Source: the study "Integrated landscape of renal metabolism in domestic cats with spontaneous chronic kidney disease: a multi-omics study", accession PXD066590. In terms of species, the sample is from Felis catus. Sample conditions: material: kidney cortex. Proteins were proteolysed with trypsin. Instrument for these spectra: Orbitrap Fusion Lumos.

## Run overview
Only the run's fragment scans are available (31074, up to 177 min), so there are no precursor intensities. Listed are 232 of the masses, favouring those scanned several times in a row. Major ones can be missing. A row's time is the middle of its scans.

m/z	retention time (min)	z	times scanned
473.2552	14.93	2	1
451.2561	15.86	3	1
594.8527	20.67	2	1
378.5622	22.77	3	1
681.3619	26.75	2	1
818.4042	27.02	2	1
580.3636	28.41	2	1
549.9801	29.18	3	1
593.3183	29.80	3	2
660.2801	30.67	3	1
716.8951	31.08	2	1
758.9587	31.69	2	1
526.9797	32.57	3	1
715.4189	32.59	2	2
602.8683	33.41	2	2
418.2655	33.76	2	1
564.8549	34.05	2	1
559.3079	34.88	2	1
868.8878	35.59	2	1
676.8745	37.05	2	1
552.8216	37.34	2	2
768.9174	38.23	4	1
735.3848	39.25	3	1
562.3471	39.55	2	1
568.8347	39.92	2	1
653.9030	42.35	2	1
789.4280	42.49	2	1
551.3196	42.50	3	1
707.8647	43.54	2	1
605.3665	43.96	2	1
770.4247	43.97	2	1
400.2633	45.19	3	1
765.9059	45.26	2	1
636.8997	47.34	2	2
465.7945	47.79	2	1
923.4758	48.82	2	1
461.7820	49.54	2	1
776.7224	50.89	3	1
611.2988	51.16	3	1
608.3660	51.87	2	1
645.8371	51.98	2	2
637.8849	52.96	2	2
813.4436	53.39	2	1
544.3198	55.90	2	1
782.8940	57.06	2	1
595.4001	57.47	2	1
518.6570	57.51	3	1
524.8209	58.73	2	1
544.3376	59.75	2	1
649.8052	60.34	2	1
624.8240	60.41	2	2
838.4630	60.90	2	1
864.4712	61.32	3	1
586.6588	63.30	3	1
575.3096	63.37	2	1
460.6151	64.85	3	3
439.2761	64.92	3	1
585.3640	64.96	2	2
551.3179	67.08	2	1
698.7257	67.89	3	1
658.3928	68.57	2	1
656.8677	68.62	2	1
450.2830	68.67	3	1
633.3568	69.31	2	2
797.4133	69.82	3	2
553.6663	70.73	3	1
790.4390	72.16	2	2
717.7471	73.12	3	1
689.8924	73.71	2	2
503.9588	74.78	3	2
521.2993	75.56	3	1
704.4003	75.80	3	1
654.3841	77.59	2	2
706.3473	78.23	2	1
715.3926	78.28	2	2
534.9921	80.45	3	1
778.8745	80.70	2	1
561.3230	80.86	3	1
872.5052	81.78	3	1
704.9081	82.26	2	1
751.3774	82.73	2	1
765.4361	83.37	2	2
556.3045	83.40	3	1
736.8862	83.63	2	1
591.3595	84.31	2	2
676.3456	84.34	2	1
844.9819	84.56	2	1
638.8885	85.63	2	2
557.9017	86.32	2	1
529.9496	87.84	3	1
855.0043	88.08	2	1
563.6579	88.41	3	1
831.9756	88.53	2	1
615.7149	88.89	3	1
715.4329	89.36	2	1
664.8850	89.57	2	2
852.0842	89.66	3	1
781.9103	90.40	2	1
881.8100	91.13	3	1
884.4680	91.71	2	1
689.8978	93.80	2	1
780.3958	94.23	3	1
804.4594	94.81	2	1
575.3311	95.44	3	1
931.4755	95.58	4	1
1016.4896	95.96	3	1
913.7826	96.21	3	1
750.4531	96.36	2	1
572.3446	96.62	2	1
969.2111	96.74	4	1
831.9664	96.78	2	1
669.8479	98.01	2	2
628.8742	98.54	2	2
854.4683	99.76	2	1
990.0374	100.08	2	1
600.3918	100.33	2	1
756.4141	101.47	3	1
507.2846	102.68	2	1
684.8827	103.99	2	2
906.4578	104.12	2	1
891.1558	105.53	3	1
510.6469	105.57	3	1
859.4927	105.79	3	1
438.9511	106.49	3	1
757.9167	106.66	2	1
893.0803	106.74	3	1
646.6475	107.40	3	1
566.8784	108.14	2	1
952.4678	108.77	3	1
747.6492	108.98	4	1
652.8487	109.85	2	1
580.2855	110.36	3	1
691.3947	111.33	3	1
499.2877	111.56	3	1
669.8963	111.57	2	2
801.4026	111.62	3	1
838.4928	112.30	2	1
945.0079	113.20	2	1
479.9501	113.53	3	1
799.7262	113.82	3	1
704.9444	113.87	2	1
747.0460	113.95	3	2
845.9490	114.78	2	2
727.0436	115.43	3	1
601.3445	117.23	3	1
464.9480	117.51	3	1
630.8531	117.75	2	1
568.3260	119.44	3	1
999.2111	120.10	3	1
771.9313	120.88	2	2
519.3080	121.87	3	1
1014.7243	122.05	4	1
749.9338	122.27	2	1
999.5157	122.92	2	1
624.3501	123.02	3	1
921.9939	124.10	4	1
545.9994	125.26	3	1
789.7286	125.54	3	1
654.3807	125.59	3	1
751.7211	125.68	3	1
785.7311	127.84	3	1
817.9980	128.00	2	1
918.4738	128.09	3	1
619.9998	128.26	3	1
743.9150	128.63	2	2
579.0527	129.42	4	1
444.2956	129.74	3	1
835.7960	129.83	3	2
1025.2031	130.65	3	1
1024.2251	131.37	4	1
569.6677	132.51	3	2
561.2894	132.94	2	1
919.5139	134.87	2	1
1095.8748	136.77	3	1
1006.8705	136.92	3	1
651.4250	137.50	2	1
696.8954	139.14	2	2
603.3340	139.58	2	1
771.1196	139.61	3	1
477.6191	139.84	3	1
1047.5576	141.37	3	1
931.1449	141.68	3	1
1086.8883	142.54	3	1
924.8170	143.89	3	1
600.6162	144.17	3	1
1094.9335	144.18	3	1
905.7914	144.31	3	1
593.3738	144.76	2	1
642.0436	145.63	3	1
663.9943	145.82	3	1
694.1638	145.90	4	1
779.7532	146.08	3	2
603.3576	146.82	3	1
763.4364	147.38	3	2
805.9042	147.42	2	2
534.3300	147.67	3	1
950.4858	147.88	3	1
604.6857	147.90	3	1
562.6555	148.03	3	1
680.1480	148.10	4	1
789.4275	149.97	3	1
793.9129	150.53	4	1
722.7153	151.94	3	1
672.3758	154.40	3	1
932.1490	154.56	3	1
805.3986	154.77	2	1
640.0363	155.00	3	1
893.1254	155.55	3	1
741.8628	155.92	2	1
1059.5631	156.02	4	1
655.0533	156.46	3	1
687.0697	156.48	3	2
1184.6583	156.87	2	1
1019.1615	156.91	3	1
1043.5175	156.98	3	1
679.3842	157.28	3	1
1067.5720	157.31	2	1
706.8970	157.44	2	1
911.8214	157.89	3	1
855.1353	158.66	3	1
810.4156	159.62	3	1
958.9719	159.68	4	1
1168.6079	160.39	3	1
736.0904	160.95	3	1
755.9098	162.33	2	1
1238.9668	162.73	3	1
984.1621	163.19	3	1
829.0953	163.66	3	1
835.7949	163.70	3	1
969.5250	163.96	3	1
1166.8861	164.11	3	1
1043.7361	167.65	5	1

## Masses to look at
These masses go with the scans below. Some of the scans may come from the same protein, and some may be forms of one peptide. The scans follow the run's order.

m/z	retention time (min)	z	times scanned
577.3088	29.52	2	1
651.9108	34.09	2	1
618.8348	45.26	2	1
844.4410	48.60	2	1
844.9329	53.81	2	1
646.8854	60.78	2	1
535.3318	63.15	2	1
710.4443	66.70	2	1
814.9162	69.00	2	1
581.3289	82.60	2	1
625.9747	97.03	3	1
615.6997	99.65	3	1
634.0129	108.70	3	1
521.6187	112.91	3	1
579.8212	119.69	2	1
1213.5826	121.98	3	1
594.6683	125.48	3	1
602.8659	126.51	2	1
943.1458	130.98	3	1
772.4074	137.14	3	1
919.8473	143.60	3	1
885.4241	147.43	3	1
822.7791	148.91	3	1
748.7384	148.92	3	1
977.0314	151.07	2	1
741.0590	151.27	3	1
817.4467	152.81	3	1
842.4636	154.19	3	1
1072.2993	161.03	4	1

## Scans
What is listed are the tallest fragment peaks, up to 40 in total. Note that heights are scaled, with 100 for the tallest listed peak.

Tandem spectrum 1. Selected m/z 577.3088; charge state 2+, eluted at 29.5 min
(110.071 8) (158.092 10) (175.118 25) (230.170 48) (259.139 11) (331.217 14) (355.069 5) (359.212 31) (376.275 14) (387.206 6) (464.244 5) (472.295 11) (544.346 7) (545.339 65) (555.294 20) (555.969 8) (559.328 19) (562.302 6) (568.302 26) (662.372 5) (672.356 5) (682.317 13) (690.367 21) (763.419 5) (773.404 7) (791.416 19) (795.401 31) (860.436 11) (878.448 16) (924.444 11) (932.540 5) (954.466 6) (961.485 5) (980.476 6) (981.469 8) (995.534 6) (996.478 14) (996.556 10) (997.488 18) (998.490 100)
Identified fragments:
175.118	y1 +R
464.244	y4 +TST
682.317	y6 +SM
795.401	y7 +I
359.212	b1 +[TMT6plex]-E
472.295	b2 +I
559.328	b3 +S
690.367	b4 +M
791.416	b5 +T
878.448	b6 +S
158.092	y1-NH3
259.139	y2-NH3
672.356	b4-H2O
773.404	b5-H2O
860.436	b6-H2O
961.485	b7-H2O
331.217	a1
662.372	a4
763.419	a5
568.302	precursor-H2O 2+
230.170	intact tag
Rank 1: [TMT6plex]-EISMTSTR
Estimated probability: 99%
Competing matches: n/a
Protein: Protein AMBP (AMBP, E1CJT2)

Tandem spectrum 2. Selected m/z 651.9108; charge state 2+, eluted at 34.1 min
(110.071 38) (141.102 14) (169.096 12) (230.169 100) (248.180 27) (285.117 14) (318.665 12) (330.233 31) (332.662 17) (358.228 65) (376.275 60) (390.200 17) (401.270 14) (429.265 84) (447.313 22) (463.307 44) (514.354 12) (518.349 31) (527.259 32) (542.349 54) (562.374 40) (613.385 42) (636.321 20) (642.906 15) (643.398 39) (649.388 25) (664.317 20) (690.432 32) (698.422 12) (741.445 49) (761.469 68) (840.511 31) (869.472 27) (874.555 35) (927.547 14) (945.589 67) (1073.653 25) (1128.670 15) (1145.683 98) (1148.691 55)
Identified fragments:
376.275	y1 +K[TMT6plex]
463.307	y2 +S
562.374	y3 +V
690.432	y4 +Q
761.469	y5 +A
874.555	y6 +I
945.589	y7 +A
358.228	b1 +[TMT6plex]-Q
429.265	b2 +A
542.349	b3 +I
613.385	b4 +A
741.445	b5 +Q
840.511	b6 +V
927.547	b7 +S
330.233	a1
401.270	a2
514.354	a3
642.906	precursor-H2O 2+
643.398	precursor-NH3 2+
230.169	intact tag
Rank 1: [TMT6plex]-QAIAQVSK[TMT6plex]
Estimated probability: 99%
Competing matches: n/a
Protein: NADH dehydrogenase [ubiquinone] 1 alpha subcomplex subunit 9, mitochondrial (NDUFA9, A0ABI7ZGA4)

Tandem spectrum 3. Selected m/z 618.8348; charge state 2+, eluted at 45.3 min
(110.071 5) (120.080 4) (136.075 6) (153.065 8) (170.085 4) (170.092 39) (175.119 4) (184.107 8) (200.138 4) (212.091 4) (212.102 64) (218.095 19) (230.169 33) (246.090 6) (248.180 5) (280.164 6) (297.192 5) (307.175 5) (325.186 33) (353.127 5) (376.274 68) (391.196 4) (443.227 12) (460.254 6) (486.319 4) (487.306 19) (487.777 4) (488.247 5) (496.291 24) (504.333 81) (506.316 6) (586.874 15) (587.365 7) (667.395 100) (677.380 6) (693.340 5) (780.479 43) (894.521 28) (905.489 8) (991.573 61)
Identified fragments: no ion series assigned
Rank 1: unassigned

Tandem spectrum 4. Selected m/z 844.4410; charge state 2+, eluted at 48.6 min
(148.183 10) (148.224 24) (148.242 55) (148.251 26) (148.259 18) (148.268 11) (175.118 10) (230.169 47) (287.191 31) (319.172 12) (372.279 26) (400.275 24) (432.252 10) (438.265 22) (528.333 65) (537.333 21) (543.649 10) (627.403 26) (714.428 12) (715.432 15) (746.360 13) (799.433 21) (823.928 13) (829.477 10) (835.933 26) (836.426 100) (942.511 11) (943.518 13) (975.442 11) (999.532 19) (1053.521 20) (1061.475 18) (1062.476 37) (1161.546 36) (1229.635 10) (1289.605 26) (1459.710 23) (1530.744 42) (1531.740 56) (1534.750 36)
Identified fragments:
175.118	y1 +R
319.172	y3 +GS
432.252	y4 +L
746.360	y7 +GPC[Carbamidomethyl]
1061.475	y10 +SNN
287.191	b1 +[TMT6plex]-G
400.275	b2 +L
528.333	b3 +Q
627.403	b4 +V
714.428	b5 +S
942.511	b7 +NN
999.532	b8 +G
372.279	a2
835.933	precursor-NH3 2+
230.169	intact tag
Rank 1: [TMT6plex]-GLQVSNNGPC[Carbamidomethyl]LGSR
Estimated probability: 99%
Competing matches: n/a
Protein: Long-chain-fatty-acid--CoA ligase (ACSL1, A0ABI7X0L3)

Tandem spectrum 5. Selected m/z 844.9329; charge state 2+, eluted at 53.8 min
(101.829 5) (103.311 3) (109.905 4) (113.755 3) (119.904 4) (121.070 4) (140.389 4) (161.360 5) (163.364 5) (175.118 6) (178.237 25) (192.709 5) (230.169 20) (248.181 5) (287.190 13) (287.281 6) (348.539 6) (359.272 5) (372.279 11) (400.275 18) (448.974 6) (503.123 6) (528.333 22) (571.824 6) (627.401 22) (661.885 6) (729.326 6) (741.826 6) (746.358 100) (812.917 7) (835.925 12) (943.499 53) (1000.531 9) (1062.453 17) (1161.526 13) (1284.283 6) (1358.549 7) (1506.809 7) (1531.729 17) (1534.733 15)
Compared with scan 4, this peptide measures about 0.98 Da heavier. Recurring here: that scan's b1, b2, b3, b4, y1 and y7. Moved by the same mass: scan 4's b7 to 943.499, b8 to 1000.531, y10 to 1062.453.
Identified fragments:
175.118	y1 +R
746.358	y7
1062.453	y10 +SNN[Deamidated]
1161.526	y11 +V
287.190	b1 +[TMT6plex]-G
400.275	b2 +L
528.333	b3 +Q
627.401	b4 +V
943.499	b7 +SNN[Deamidated]
1000.531	b8 +G
729.326	y7-NH3
372.279	a2
835.925	precursor-H2O 2+
230.169	intact tag
Rank 1: [TMT6plex]-GLQVSNN[Deamidated]GPC[Carbamidomethyl]LGSR
Estimated probability: 99%
Competing matches: n/a
Protein: Long-chain-fatty-acid--CoA ligase (ACSL1, A0ABI7X0L3)

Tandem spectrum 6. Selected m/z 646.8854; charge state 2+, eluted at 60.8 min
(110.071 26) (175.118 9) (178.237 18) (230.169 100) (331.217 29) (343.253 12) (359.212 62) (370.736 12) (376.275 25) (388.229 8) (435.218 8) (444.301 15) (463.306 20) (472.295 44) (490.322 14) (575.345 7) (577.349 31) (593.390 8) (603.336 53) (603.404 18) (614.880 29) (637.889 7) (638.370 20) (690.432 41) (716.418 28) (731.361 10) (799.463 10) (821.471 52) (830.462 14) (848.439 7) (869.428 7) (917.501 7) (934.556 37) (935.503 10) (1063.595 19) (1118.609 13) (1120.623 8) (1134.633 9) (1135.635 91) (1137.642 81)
Identified fragments:
376.275	y1 +K[TMT6plex]
463.306	y2 +S
577.349	y3 +N
690.432	y4 +L
821.471	y5 +M
934.556	y6 +I
359.212	b1 +[TMT6plex]-E
472.295	b2 +I
603.336	b3 +M
716.418	b4 +L
830.462	b5 +N
917.501	b6 +S
331.217	a1
444.301	a2
575.345	a3
638.370	precursor-NH3 2+
230.169	intact tag
Rank 1: [TMT6plex]-EIMLNSK[TMT6plex]
Estimated probability: 99%
Competing matches: n/a
Protein: Mitogen-activated protein kinase (MAPK3, A0ABI7ZVT5)

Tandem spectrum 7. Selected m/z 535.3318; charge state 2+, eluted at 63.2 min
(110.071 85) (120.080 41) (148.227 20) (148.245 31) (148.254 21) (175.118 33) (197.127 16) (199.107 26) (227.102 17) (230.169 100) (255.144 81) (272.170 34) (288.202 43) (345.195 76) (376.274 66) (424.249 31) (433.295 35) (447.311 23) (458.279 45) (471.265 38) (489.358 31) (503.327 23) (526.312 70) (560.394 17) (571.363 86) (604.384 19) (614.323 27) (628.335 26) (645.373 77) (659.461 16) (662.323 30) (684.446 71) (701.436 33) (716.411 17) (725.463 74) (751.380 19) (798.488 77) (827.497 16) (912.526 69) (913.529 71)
Identified fragments:
175.118	y1 +R
272.170	y2 +P
725.463	y6
345.195	b1 +[TMT6plex]-D
458.279	b2 +L
571.363	b3 +I
684.446	b4 +L
798.488	b5 +N
255.144	y2-NH3
230.169	intact tag
Rank 1: [TMT6plex]-DLILNPR
Estimated probability: 99%
Competing matches: n/a
Protein: Splicing factor 3B subunit 3 (SF3B3, M3WBJ5)

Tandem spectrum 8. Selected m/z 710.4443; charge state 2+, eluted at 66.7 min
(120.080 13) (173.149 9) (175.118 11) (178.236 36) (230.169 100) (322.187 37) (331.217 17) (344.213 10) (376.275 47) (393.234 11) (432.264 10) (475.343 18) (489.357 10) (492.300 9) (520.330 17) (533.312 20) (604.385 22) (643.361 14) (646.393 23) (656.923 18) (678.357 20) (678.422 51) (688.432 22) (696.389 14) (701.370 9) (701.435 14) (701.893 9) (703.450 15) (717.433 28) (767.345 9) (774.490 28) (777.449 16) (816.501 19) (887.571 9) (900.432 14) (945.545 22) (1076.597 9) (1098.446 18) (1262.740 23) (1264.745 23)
Identified fragments:
376.275	y1 +K[TMT6plex]
475.343	y2 +V
604.385	y3 +E
703.450	y4 +V
774.490	y5 +A
887.571	y6 +I
331.217	b1 +[TMT6plex]-T
432.264	b2 +T
533.312	b3 +T
646.393	b4 +I
717.433	b5 +A
816.501	b6 +V
945.545	b7 +E
701.435	precursor-H2O 2+
230.169	intact tag
Rank 1: [TMT6plex]-TTTIAVEVK[TMT6plex]
Estimated probability: 99%
Competing matches: n/a
Protein: Vigilin (HDLBP, A0ABI7XHM9)

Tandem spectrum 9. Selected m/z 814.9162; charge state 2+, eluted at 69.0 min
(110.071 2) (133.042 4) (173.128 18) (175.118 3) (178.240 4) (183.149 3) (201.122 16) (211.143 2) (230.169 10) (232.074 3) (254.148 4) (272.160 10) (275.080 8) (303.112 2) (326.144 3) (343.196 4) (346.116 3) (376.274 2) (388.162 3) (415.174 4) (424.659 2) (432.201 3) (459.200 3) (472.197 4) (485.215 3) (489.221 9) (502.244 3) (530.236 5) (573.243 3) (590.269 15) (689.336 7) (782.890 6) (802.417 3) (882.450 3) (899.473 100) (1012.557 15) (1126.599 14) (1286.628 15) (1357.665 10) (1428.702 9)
Identified fragments:
175.118	y1 +R
432.201	y3 +PC[Carbamidomethyl]
489.221	y4 +G
590.269	y5 +T
689.336	y6 +V
802.417	y7 +I
899.473	y8 +P
1012.557	y9 +L
1126.599	y10 +N
1286.628	y11 +C[Carbamidomethyl]
1357.665	y12 +A
1428.702	y13 +A
201.122	b2 +TV
272.160	b3 +A
343.196	b4 +A
415.174	y3-NH3
472.197	y4-NH3
573.243	y5-NH3
882.450	y8-NH3
254.148	b3-H2O
485.215	b5-H2O
173.128	a2
183.149	internal-LP-CO
211.143	internal-LP
232.074	internal-AC[Carbamidomethyl]
275.080	internal-C[Carbamidomethyl]N
303.112	internal-AAC[Carbamidomethyl]
346.116	internal-AC[Carbamidomethyl]N
388.162	internal-C[Carbamidomethyl]NL
459.200	internal-AC[Carbamidomethyl]NL
133.042	imm(C(cam))
Rank 1: TVAAC[Carbamidomethyl]NLPIVTGPC[Carbamidomethyl]R
Estimated probability: 99%
Competing matches: n/a
Protein: Protein AMBP (AMBP, E1CJT2)

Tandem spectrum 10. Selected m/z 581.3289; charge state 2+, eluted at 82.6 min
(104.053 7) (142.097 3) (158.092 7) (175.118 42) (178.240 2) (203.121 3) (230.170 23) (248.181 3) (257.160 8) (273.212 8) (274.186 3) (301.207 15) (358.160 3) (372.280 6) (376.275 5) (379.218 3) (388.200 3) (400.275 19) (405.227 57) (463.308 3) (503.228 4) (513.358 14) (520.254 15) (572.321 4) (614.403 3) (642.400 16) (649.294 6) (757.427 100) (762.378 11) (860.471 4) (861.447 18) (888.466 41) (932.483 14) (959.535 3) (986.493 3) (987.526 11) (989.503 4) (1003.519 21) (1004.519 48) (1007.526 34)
Identified fragments:
175.118	y1 +R
274.186	y2 +V
405.227	y3 +M
520.254	y4 +D
649.294	y5 +E
762.378	y6 +L
861.447	y7 +V
301.207	b1 +[TMT6plex]-A
400.275	b2 +V
513.358	b3 +L
642.400	b4 +E
757.427	b5 +D
888.466	b6 +M
987.526	b7 +V
158.092	y1-NH3
257.160	y2-NH3
388.200	y3-NH3
503.228	y4-NH3
273.212	a1
372.280	a2
614.403	a4
860.471	a6
959.535	a7
572.321	precursor-H2O 2+
358.160	internal-LED
104.053	imm(M)
230.170	intact tag
Rank 1: [TMT6plex]-AVLEDMVR
Estimated probability: 99%
Competing matches: n/a
Protein: Long-chain-fatty-acid--CoA ligase (ACSL1, A0ABI7X0L3)

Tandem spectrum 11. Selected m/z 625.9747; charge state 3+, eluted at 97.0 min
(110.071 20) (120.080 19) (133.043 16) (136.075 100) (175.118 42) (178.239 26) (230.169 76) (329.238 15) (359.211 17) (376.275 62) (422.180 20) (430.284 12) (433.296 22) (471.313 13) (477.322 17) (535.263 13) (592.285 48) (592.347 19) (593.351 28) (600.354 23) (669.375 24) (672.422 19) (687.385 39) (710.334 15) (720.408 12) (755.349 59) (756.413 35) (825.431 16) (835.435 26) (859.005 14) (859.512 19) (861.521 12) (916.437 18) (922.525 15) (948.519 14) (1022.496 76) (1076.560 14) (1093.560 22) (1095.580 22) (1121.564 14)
Identified fragments:
175.118	y1 +R
422.180	y3 +C[Carbamidomethyl]S
535.263	y4 +I
592.285	y5 +G
755.349	y6 +Y
471.313	b2 +[TMT6plex]-IQ
600.354	b3 +E
687.385	b4 +S
1022.496	b7 +YGD
1121.564	b8 +V
669.375	b4-H2O
133.043	imm(C(cam))
136.075	imm(Y)
230.169	intact tag
Rank 1: [TMT6plex]-IQESYGDVYGIC[Carbamidomethyl]SR
Estimated probability: 99%
Competing matches: n/a
Protein: Calcium-transporting ATPase (ATP2B1, A0ABI7X7K9)
Further peaks fit a co-eluting peptide: [TMT6plex]-SLYYC[Carbamidomethyl]IQQDTK[TMT6plex]/3 at m/z 626.33, with y1 376.275, b2 430.284, y2 477.322, y3 592.347, b3 593.351, y4 720.408, b4 756.413, b5 916.437

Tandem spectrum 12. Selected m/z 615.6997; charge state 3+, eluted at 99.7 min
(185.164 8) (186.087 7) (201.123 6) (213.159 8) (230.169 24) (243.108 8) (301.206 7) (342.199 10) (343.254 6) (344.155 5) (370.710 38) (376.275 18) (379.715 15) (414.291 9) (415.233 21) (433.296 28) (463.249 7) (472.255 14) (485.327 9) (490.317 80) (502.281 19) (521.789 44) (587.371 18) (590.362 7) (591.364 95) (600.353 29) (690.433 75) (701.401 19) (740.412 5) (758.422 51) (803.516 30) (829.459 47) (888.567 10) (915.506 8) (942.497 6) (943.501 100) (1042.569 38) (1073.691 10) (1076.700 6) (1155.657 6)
Identified fragments:
376.275	y1 +K[TMT6plex]
433.296	y2 +G
490.317	y3 +G
591.364	y4 +T
690.433	y5 +V
803.516	y6 +I
301.206	b1 +[TMT6plex]-A
414.291	b2 +I
485.327	b3 +A
600.353	b4 +D
701.401	b5 +T
758.422	b6 +G
829.459	b7 +A
943.501	b8 +N
1042.569	b9 +V
1155.657	b10 +I
740.412	b6-H2O
915.506	a8
185.164	internal-VI-CO
186.087	internal-AN
201.123	internal-VT
213.159	internal-VI
243.108	internal-GAN
344.155	internal-TGAN
230.169	intact tag
Rank 1: [TMT6plex]-AIADTGANVIVTGGK[TMT6plex]
Estimated probability: 99%
Competing matches: n/a
Protein: T-complex protein 1 subunit theta (CCT8, A0ABI7Y1X6)

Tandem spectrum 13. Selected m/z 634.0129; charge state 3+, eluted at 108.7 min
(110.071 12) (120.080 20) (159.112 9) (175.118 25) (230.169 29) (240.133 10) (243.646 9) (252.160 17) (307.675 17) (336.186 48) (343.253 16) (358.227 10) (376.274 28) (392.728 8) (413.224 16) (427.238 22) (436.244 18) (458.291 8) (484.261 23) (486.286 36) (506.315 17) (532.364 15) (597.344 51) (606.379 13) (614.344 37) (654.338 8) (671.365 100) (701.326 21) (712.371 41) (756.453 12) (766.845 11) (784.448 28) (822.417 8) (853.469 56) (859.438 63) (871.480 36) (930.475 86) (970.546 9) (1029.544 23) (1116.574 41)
Identified fragments:
175.118	y1 +R
413.224	y3 +TH
484.261	y4 +A
597.344	y5 +L
712.371	y6 +D
859.438	y7 +F
930.475	y8 +A
1029.544	y9 +V
1116.574	y10 +S
358.227	b2 +[TMT6plex]-AG
486.286	b3 +Q
614.344	b4 +Q
671.365	b5 +G
784.448	b6 +L
871.480	b7 +S
970.546	b8 +V
654.338	b5-NH3
853.469	b7-H2O
458.291	a3
756.453	a6
110.071	imm(H)
120.080	imm(F)
230.169	intact tag
Rank 1: [TMT6plex]-AGQQGLSVAFDLATHR
Estimated probability: 99%
Competing matches: n/a
Protein: Methylmalonyl-CoA mutase, mitochondrial (MMUT, A0ABI7YG47)

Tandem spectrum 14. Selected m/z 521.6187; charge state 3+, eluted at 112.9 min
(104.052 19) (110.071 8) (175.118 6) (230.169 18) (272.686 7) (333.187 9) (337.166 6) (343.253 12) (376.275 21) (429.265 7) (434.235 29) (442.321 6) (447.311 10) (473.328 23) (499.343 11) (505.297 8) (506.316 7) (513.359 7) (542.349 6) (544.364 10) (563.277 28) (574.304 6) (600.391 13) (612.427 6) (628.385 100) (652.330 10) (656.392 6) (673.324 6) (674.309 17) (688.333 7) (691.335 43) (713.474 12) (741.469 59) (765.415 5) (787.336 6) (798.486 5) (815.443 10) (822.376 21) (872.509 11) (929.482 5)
Identified fragments:
175.118	y1 +R
333.187	y3 +GT
434.235	y4 +T
563.277	y5 +E
691.335	y6 +Q
822.376	y7 +M
343.253	b1 +[TMT6plex]-L
442.321	b2 +V
499.343	b3 +G
628.385	b4 +E
741.469	b5 +I
872.509	b6 +M
673.324	y6-H2O
674.309	y6-NH3
337.166	y6-H2O 2+
600.391	a4
713.474	a5
104.052	imm(M)
230.169	intact tag
Rank 1: [TMT6plex]-LVGEIMQETGTR
Estimated probability: 99%
Competing matches: n/a
Protein: Vigilin (HDLBP, A0ABI7XHM9)

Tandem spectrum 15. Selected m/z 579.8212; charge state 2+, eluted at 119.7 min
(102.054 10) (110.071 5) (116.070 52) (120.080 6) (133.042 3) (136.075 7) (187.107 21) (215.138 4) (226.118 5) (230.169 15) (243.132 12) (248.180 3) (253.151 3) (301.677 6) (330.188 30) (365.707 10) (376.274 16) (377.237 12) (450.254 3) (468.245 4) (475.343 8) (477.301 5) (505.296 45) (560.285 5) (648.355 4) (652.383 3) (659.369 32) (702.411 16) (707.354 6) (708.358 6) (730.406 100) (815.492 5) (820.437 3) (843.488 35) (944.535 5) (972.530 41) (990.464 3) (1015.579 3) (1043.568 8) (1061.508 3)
Identified fragments:
116.070	y1 +P
187.107	y2 +A
377.237	b1 +[TMT6plex]-F
505.296	b2 +Q
659.369	b4 +PG
730.406	b5 +A
843.488	b6 +L
972.530	b7 +E
1043.568	b8 +A
477.301	a2
702.411	a5
815.492	a6
944.535	a7
1015.579	a8
215.138	internal-LE-CO
226.118	internal-QP
243.132	internal-LE
468.245	internal-PGALE
102.054	imm(E)
120.080	imm(F)
230.169	intact tag
Rank 1: [TMT6plex]-FQPGALEAP
Estimated probability: 99%
Competing matches: n/a
Protein: Mitogen-activated protein kinase (MAPK3, A0ABI7ZVT5)

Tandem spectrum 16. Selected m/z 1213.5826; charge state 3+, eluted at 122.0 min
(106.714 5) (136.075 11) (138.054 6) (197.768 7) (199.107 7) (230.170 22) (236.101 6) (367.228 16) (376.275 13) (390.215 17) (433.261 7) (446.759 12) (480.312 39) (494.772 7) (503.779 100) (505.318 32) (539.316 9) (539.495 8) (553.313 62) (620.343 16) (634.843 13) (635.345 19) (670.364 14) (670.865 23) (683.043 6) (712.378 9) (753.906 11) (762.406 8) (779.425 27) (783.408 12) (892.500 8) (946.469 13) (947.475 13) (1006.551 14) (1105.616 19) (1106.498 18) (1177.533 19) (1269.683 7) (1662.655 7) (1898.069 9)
Identified fragments:
376.275	y1 +K[TMT6plex]
505.318	y2 +E
620.343	y3 +D
783.408	y4 +Y
946.469	y5 +Y
1106.498	y6 +C[Carbamidomethyl]
1177.533	y7 +A
367.228	b1 +[TMT6plex]-H
480.312	b2 +L
779.425	b5 +PSD
390.215	b5 2+
892.500	b6 +I
446.759	b6 2+
1006.551	b7 +N
503.779	b7 2+
1105.616	b8 +V
553.313	b8 2+
634.843	b9 2+ +Y
670.364	b10 2+ +A
494.772	b7-H2O 2+
712.378	b11-NH3 2+
762.406	b12-H2O 2+
199.107	internal-PT
136.075	imm(Y)
230.170	intact tag
635.345	b9 2+ isotope
947.475	y5 isotope
Rank 1: [TMT6plex]-HLPSDINVYATTAANPTESSYAC[Carbamidomethyl]YYDEK[TMT6plex]
Estimated probability: 99%
Competing matches: n/a
Protein: Legumain (LGMN, A0ABI7XKC3)

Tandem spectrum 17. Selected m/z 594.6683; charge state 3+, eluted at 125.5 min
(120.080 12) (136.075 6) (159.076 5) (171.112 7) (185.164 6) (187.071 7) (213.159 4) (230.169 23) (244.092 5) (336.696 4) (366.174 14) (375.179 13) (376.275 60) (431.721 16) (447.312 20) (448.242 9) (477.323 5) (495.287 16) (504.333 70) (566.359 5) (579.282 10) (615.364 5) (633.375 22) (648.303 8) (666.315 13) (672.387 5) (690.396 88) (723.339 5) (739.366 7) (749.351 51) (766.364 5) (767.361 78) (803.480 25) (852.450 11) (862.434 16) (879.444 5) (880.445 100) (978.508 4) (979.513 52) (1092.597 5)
Identified fragments:
376.275	y1 +K[TMT6plex]
447.312	y2 +A
504.333	y3 +G
633.375	y4 +E
690.396	y5 +G
803.480	y6 +L
448.242	b2 +[TMT6plex]-MS
579.282	b3 +M
666.315	b4 +S
767.361	b5 +T
880.445	b6 +L
979.513	b7 +V
1092.597	b8 +L
615.364	y4-H2O
672.387	y5-H2O
336.696	y5-H2O 2+
648.303	b4-H2O
749.351	b5-H2O
862.434	b6-H2O
739.366	a5
852.450	a6
159.076	internal-GE-CO
171.112	internal-LG
185.164	internal-LV-CO
187.071	internal-GE
213.159	internal-LV
244.092	internal-GEG
230.169	intact tag
Rank 1: [TMT6plex]-MSMSTLVLGEGAK[TMT6plex]
Estimated probability: 99%
Competing matches: n/a
Protein: Protein AMBP (AMBP, E1CJT2)

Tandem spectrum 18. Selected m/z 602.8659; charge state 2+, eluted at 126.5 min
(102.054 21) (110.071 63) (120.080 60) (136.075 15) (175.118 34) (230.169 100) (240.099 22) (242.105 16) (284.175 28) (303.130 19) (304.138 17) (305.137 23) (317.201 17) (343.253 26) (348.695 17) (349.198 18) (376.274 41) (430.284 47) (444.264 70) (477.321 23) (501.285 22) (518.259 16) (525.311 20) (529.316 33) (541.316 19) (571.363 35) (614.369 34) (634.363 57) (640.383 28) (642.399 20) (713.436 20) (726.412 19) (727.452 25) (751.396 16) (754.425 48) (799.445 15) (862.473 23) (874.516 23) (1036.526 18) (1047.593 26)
Identified fragments:
175.118	y1 +R
634.363	y6
862.473	y8 +LD
343.253	b1 +[TMT6plex]-I
571.363	b3 +LD
727.452	b5 +VG
874.516	b6 +F
120.080	imm(F)
230.169	intact tag
Rank 1: [TMT6plex]-ILDVGFVGR
Estimated probability: 98%
Competing matches: n/a
Protein: Translocase of inner mitochondrial membrane 29 (TIMM29, A0ABI8AM58)

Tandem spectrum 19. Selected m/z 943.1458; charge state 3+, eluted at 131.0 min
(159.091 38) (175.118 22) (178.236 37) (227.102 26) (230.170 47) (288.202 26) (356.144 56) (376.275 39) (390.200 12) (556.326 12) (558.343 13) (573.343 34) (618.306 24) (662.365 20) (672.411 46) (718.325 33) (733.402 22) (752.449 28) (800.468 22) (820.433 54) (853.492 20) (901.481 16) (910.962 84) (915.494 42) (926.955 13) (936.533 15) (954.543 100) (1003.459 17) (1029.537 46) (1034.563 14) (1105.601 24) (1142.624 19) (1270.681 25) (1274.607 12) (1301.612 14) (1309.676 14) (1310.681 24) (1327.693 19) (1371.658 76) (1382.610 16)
Identified fragments:
175.118	y1 +R
718.325	y5
1003.459	y8 +AVD
1274.607	y11 +TGL
1371.658	y12 +P
573.343	b3 +[TMT6plex]-ETL
672.411	b4 +V
800.468	b5 +Q
915.494	b6 +D
1029.537	b7 +N
1142.624	b8 +I
1270.681	b9 +Q
159.091	imm(W)
230.170	intact tag
Rank 1: [TMT6plex]-ETLVQDNIQWPTGLAVDYHNER
Estimated probability: 99%
Competing matches: n/a
Protein: EGF-like domain-containing protein (LRP1, A0ABI7YCZ1)

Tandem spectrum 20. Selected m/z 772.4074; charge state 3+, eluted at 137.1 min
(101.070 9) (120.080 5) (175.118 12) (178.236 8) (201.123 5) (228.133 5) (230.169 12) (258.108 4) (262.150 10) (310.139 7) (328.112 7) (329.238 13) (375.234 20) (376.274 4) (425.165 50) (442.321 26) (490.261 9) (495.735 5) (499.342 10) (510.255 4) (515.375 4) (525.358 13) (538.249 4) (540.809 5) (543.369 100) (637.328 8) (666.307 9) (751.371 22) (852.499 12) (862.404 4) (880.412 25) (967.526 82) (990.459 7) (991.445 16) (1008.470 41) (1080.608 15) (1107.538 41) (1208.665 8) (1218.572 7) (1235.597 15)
Identified fragments:
175.118	y1 +R
262.150	y2 +S
375.234	y3 +I
490.261	y4 +D
637.328	y5 +F
751.371	y6 +N
880.412	y7 +E
1008.470	y8 +Q
1107.538	y9 +V
1235.597	y10 +Q
329.238	b1 +[TMT6plex]-V
442.321	b2 +L
543.369	b3 +T
852.499	b6 +PPD
967.526	b7 +D
1080.608	b8 +I
1208.665	b9 +Q
862.404	y7-H2O
990.459	y8-H2O
991.445	y8-NH3
495.735	y8-H2O 2+
1218.572	y10-NH3
525.358	b3-H2O
515.375	a3
201.123	internal-IS
228.133	internal-QV
258.108	internal-QE
310.139	internal-PPD
328.112	internal-PDD
425.165	internal-PPDD
538.249	internal-PPDDI
666.307	internal-PPDDIQ
101.070	imm(Q)
120.080	imm(F)
230.169	intact tag
Rank 1: [TMT6plex]-VLTPPDDIQVQENFDISR
Estimated probability: 99%
Competing matches: n/a
Protein: Protein AMBP (AMBP, E1CJT2)

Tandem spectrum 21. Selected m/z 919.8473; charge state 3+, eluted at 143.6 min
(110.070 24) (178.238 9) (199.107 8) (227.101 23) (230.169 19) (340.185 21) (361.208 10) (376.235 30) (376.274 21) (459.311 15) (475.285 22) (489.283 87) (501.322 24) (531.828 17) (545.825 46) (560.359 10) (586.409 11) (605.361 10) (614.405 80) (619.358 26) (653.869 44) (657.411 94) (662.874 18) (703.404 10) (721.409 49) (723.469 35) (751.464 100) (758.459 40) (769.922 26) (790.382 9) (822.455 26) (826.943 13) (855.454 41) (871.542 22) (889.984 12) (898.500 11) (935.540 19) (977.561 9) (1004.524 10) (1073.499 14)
Identified fragments:
376.274	y1 +K[TMT6plex]
721.409	y4 +PTM[Oxidation]
361.208	y4 2+
822.455	y5 +T
935.540	y6 +L
501.322	b3 +[TMT6plex]-GIT
614.405	b4 +L
751.464	b5 +H
376.235	b5 2+
977.561	b7 +PE
489.283	b7 2+
545.825	b8 2+ +L
619.358	b9 2+ +F
662.874	b10 2+ +S
769.922	b12 2+ +VD
826.943	b13 2+ +N
855.454	b14 2+ +G
459.311	y2-CH4SO
560.359	y3-CH4SO
657.411	y4-CH4SO
703.404	y4-H2O
758.459	y5-CH4SO
871.542	y6-CH4SO
653.869	b10-H2O 2+
586.409	a4
723.469	a5
199.107	internal-TP
227.101	internal-PE
340.185	internal-PEL
110.070	imm(H)
230.169	intact tag
Rank 1: [TMT6plex]-GITLHPELFSVDNGLLTPTM[Oxidation]K[TMT6plex]
Estimated probability: 99%
Competing matches: n/a
Protein: Long-chain-fatty-acid--CoA ligase (ACSL1, A0ABI7X0L3)

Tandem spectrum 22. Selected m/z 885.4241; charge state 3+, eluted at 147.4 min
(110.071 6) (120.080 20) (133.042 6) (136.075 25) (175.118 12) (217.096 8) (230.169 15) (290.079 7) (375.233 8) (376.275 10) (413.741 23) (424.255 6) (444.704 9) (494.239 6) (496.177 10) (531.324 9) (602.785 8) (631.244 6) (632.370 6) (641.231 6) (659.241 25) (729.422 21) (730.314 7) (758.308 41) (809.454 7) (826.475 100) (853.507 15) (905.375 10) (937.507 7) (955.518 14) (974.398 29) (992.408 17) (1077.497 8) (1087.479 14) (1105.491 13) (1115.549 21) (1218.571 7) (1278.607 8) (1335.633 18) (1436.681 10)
Identified fragments: no ion series assigned
Rank 1: not identified

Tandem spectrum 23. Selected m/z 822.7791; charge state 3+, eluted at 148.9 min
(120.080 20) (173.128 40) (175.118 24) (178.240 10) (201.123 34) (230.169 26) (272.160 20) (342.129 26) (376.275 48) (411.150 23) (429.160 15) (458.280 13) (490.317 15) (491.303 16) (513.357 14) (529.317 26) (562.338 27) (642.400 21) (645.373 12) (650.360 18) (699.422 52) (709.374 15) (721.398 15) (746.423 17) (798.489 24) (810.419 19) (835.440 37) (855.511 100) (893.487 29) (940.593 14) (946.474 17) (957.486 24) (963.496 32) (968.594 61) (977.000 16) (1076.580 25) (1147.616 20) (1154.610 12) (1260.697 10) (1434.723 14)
Identified fragments:
376.275	y1 +K[TMT6plex]
491.303	y2 +D
562.338	y3 +A
709.374	y4 +M[Oxidation]
810.419	y5 +T
957.486	y6 +F
458.280	b2 +[TMT6plex]-EV
529.317	b3 +A
642.400	b4 +L
699.422	b5 +G
798.489	b6 +V
855.511	b7 +G
968.594	b8 +I
645.373	y4-CH4SO
746.423	y5-CH4SO
893.487	y6-CH4SO
1434.723	y11-CH4SO
940.593	a8
173.128	internal-SI-CO
201.123	internal-SI
342.129	internal-PED
429.160	internal-PEDS
120.080	imm(F)
230.169	intact tag
Rank 1: [TMT6plex]-EVALGVGIPEDSIFTM[Oxidation]ADK[TMT6plex]
Estimated probability: 99%
Competing matches: n/a
Protein: Protein AMBP (AMBP, E1CJT2)

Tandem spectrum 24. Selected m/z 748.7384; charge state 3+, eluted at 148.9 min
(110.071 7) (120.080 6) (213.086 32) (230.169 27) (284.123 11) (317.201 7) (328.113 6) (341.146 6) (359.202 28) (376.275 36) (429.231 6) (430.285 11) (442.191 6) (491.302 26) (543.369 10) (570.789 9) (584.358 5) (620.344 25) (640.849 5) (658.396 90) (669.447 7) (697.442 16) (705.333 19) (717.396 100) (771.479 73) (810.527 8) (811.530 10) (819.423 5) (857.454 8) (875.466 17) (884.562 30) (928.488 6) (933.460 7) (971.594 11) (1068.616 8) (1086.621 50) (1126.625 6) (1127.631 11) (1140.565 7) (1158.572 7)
Identified fragments:
376.275	y1 +K[TMT6plex]
491.302	y2 +D
620.344	y3 +E
717.396	y4 +P
359.202	y4 2+
875.466	y6 +GT
1158.572	y9 +PDA
317.201	b1 +[TMT6plex]-S
430.285	b2 +L
543.369	b3 +L
658.396	b4 +D
771.479	b5 +I
884.562	b6 +I
971.594	b7 +S
1086.621	b8 +D
857.454	y6-H2O
429.231	y6-H2O 2+
928.488	y7-H2O
1140.565	y9-H2O
570.789	y9-H2O 2+
1068.616	b8-H2O
213.086	internal-DP
284.123	internal-PDA
328.113	internal-DPD
341.146	internal-PDAG
442.191	internal-PDAGT
230.169	intact tag
Rank 1: [TMT6plex]-SLLDIISDPDAGTPEDK[TMT6plex]
Estimated probability: 99%
Competing matches: n/a
Protein: Sec1 family domain containing 1 (SCFD1, A0ABI7YZY4)

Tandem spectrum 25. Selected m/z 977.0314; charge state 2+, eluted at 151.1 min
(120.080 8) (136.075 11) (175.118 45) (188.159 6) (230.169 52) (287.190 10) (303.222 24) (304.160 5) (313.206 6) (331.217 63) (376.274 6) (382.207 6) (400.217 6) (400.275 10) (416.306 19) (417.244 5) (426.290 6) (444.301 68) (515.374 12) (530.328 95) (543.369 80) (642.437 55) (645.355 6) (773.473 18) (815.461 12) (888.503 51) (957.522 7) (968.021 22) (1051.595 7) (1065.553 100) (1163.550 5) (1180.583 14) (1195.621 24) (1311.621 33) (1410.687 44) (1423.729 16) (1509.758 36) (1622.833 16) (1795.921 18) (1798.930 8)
Identified fragments:
175.118	y1 +R
304.160	y2 +E
417.244	y3 +L
530.328	y4 +L
645.355	y5 +D
815.461	y7 +GI
1065.553	y9 +SY
1180.583	y10 +D
1311.621	y11 +M
1410.687	y12 +V
1509.758	y13 +V
1622.833	y14 +I
331.217	b1 +[TMT6plex]-T
444.301	b2 +I
543.369	b3 +V
642.437	b4 +V
773.473	b5 +M
888.503	b6 +D
1195.621	b9 +SYG
1423.729	b11 +ID
400.217	y3-NH3
1163.550	y10-NH3
426.290	b2-H2O
957.522	b7-H2O
303.222	a1
416.306	a2
515.374	a3
968.021	precursor-H2O 2+
136.075	imm(Y)
230.169	intact tag
Rank 1: [TMT6plex]-TIVVMDSYGIDLLER
Estimated probability: 99%
Competing matches: n/a
Protein: Long-chain-fatty-acid--CoA ligase (ACSL1, A0ABI7X0L3)

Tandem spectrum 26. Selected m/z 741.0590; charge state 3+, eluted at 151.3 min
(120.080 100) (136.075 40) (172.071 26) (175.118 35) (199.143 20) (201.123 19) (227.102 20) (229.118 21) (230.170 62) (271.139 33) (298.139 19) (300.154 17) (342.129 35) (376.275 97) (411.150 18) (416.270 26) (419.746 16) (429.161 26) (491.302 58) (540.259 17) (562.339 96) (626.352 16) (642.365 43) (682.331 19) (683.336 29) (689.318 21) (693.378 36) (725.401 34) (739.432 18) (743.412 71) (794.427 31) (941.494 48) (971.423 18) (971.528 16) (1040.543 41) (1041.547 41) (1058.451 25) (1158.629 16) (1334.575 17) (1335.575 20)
Against scan 23, the neutral mass is about 245.16 Da lighter. Shared peaks include that scan's y1, y2 and y3.
Identified fragments:
376.275	y1 +K[TMT6plex]
491.302	y2 +D
562.339	y3 +A
693.378	y4 +M
794.427	y5 +T
941.494	y6 +F
229.118	b2 +EV
300.154	b3 +A
626.352	b7
739.432	b8 +I
201.123	a2
227.102	internal-PE
342.129	internal-PED
429.161	internal-PEDS
120.080	imm(F)
230.170	intact tag
Rank 1: EVALGVGIPEDSIFTMADK[TMT6plex]
Estimated probability: 99%
Competing matches: n/a
Protein: Protein AMBP (AMBP, E1CJT2)

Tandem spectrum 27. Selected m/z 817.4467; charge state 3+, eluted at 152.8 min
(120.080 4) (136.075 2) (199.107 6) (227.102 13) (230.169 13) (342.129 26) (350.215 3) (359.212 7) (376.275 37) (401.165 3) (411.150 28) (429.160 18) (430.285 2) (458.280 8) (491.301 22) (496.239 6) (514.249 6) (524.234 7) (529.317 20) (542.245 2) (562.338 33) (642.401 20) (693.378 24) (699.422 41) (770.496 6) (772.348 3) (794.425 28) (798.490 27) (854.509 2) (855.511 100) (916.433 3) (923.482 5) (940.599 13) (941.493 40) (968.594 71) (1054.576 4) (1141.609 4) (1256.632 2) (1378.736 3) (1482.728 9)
Against scan 26, the neutral mass is about 229.16 Da heavier. Shared peaks include scan 26's y1, y2, y3, y4, y5 and y6. Moved by the same mass: scan 26's b2 to 458.280, b3 to 529.317, b7 to 855.511, b8 to 968.594.
Identified fragments:
376.275	y1 +K[TMT6plex]
491.301	y2 +D
562.338	y3 +A
693.378	y4 +M
794.425	y5 +T
941.493	y6 +F
1054.576	y7 +I
1141.609	y8 +S
1256.632	y9 +D
1482.728	y11 +PE
359.212	b1 +[TMT6plex]-E
458.280	b2 +V
529.317	b3 +A
642.401	b4 +L
699.422	b5 +G
798.490	b6 +V
855.511	b7 +G
968.594	b8 +I
923.482	y6-H2O
1378.736	b12-H2O
430.285	a2
770.496	a6
940.599	a8
199.107	internal-PE-CO
227.102	internal-PE
342.129	internal-PED
429.160	internal-PEDS
542.245	internal-PEDSI
120.080	imm(F)
230.169	intact tag
Rank 1: [TMT6plex]-EVALGVGIPEDSIFTMADK[TMT6plex]
Estimated probability: 99%
Competing matches: n/a
Protein: Protein AMBP (AMBP, E1CJT2)

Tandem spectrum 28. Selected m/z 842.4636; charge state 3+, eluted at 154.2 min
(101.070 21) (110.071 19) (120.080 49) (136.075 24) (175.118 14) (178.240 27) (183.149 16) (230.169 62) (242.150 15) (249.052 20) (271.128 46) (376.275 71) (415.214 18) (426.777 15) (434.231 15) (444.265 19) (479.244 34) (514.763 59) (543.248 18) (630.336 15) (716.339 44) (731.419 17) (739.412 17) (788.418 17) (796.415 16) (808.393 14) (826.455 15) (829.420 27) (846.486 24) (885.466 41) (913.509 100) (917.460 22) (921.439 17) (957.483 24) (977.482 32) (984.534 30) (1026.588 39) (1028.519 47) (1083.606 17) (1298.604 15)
Identified fragments:
175.118	y1 +R
913.509	y8
1026.588	y9 +L
716.339	b4
829.420	b5 +I
957.483	b6 +Q
1028.519	b7 +A
242.150	internal-AVA
415.214	internal-LTEA
101.070	imm(Q)
230.169	intact tag
Rank 1: [TMT6plex]-QDQDIQAVATSLLPLTEANLR
Estimated probability: 90%
Competing matches: n/a
Protein: Shiftless antiviral inhibitor of ribosomal frameshifting (SHFL, A0ABI8AS55)

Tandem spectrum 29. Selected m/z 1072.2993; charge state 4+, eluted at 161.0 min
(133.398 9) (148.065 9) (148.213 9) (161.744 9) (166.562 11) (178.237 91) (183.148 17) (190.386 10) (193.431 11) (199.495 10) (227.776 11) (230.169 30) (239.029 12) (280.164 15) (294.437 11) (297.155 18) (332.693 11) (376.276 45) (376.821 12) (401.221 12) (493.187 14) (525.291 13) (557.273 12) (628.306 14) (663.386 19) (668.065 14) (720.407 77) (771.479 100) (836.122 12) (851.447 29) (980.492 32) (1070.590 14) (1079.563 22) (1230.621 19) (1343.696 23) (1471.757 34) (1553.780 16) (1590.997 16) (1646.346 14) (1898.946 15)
Identified fragments:
376.276	y1 +K[TMT6plex]
663.386	y4 +GTE
720.407	y5 +G
851.447	y6 +M
980.492	y7 +E
1079.563	y8 +V
771.479	b5
1070.590	b8 +PSD
1230.621	b9 +C[Carbamidomethyl]
1343.696	b10 +L
1471.757	b11 +Q
297.155	internal-PAQ
557.273	internal-PLSMQ
230.169	intact tag
Rank 1: [TMT6plex]-IISLDPSDC[Carbamidomethyl]LQPLSMQALPAQPESLC[Carbamidomethyl]IVEMGGTEK[TMT6plex]
Estimated probability: 90%
Competing matches: n/a
Protein: Splicing factor 3B subunit 3 (SF3B3, M3WBJ5)

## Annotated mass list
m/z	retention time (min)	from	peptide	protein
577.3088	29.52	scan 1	[TMT6plex]-EISMTSTR	AMBP
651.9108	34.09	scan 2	[TMT6plex]-QAIAQVSK[TMT6plex]	NDUFA9
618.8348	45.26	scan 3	unknown	-
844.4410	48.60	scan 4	[TMT6plex]-GLQVSNNGPC[Carbamidomethyl]LGSR	ACSL1
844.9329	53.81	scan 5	[TMT6plex]-GLQVSNN[Deamidated]GPC[Carbamidomethyl]LGSR	ACSL1
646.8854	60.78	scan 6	[TMT6plex]-EIMLNSK[TMT6plex]	MAPK3
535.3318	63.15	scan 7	[TMT6plex]-DLILNPR	SF3B3
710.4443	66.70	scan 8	[TMT6plex]-TTTIAVEVK[TMT6plex]	HDLBP
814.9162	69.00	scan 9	TVAAC[Carbamidomethyl]NLPIVTGPC[Carbamidomethyl]R	AMBP
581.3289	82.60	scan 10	[TMT6plex]-AVLEDMVR	ACSL1
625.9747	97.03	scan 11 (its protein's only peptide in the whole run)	[TMT6plex]-IQESYGDVYGIC[Carbamidomethyl]SR	ATP2B1 (rests on one peptide)
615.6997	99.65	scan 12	[TMT6plex]-AIADTGANVIVTGGK[TMT6plex]	CCT8
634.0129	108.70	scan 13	[TMT6plex]-AGQQGLSVAFDLATHR	MMUT
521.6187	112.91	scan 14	[TMT6plex]-LVGEIMQETGTR	HDLBP
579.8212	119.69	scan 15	[TMT6plex]-FQPGALEAP	MAPK3
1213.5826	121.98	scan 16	[TMT6plex]-HLPSDINVYATTAANPTESSYAC[Carbamidomethyl]YYDEK[TMT6plex]	LGMN
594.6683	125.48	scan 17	[TMT6plex]-MSMSTLVLGEGAK[TMT6plex]	AMBP
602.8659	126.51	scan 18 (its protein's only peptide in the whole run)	[TMT6plex]-ILDVGFVGR	TIMM29 (rests on one peptide)
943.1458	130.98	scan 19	[TMT6plex]-ETLVQDNIQWPTGLAVDYHNER	LRP1
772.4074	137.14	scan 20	[TMT6plex]-VLTPPDDIQVQENFDISR	AMBP
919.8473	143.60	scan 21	[TMT6plex]-GITLHPELFSVDNGLLTPTM[Oxidation]K[TMT6plex]	ACSL1
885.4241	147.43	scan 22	unknown	-
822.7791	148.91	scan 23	[TMT6plex]-EVALGVGIPEDSIFTM[Oxidation]ADK[TMT6plex]	AMBP
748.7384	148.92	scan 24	[TMT6plex]-SLLDIISDPDAGTPEDK[TMT6plex]	SCFD1
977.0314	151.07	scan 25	[TMT6plex]-TIVVMDSYGIDLLER	ACSL1
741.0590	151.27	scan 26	EVALGVGIPEDSIFTMADK[TMT6plex]	AMBP
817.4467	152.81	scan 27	[TMT6plex]-EVALGVGIPEDSIFTMADK[TMT6plex]	AMBP
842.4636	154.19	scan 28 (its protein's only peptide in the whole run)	[TMT6plex]-QDQDIQAVATSLLPLTEANLR	SHFL (rests on one peptide)
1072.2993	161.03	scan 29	[TMT6plex]-IISLDPSDC[Carbamidomethyl]LQPLSMQALPAQPESLC[Carbamidomethyl]IVEMGGTEK[TMT6plex]	SF3B3

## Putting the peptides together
- Scans 1, 9, 17, 20, 23, 26 and 27: 5 peptides of Protein AMBP (AMBP, E1CJT2). These scans cover residues 22-39, 63-75, 78-85, 167-185 and 283-297 of its 352 residues.
- Scans 4, 5, 10, 21 and 25: 4 peptides of Long-chain-fatty-acid--CoA ligase (ACSL1, A0ABI7X0L3). These scans cover residues 99-112, 223-237, 633-640 and 655-675 of its 698 residues.
- Scans 6 and 15: 2 peptides of Mitogen-activated protein kinase (MAPK3, A0ABI7ZVT5). These scans cover residues 214-220 and 371-379 of its 379 residues.
- Scans 7 and 29: 2 peptides of Splicing factor 3B subunit 3 (SF3B3, M3WBJ5). These scans cover residues 616-650 and 912-918 of its 1217 residues.
- Scans 8 and 14: 2 peptides of Vigilin (HDLBP, A0ABI7XHM9). These scans cover residues 244-255 and 295-303 of its 1268 residues.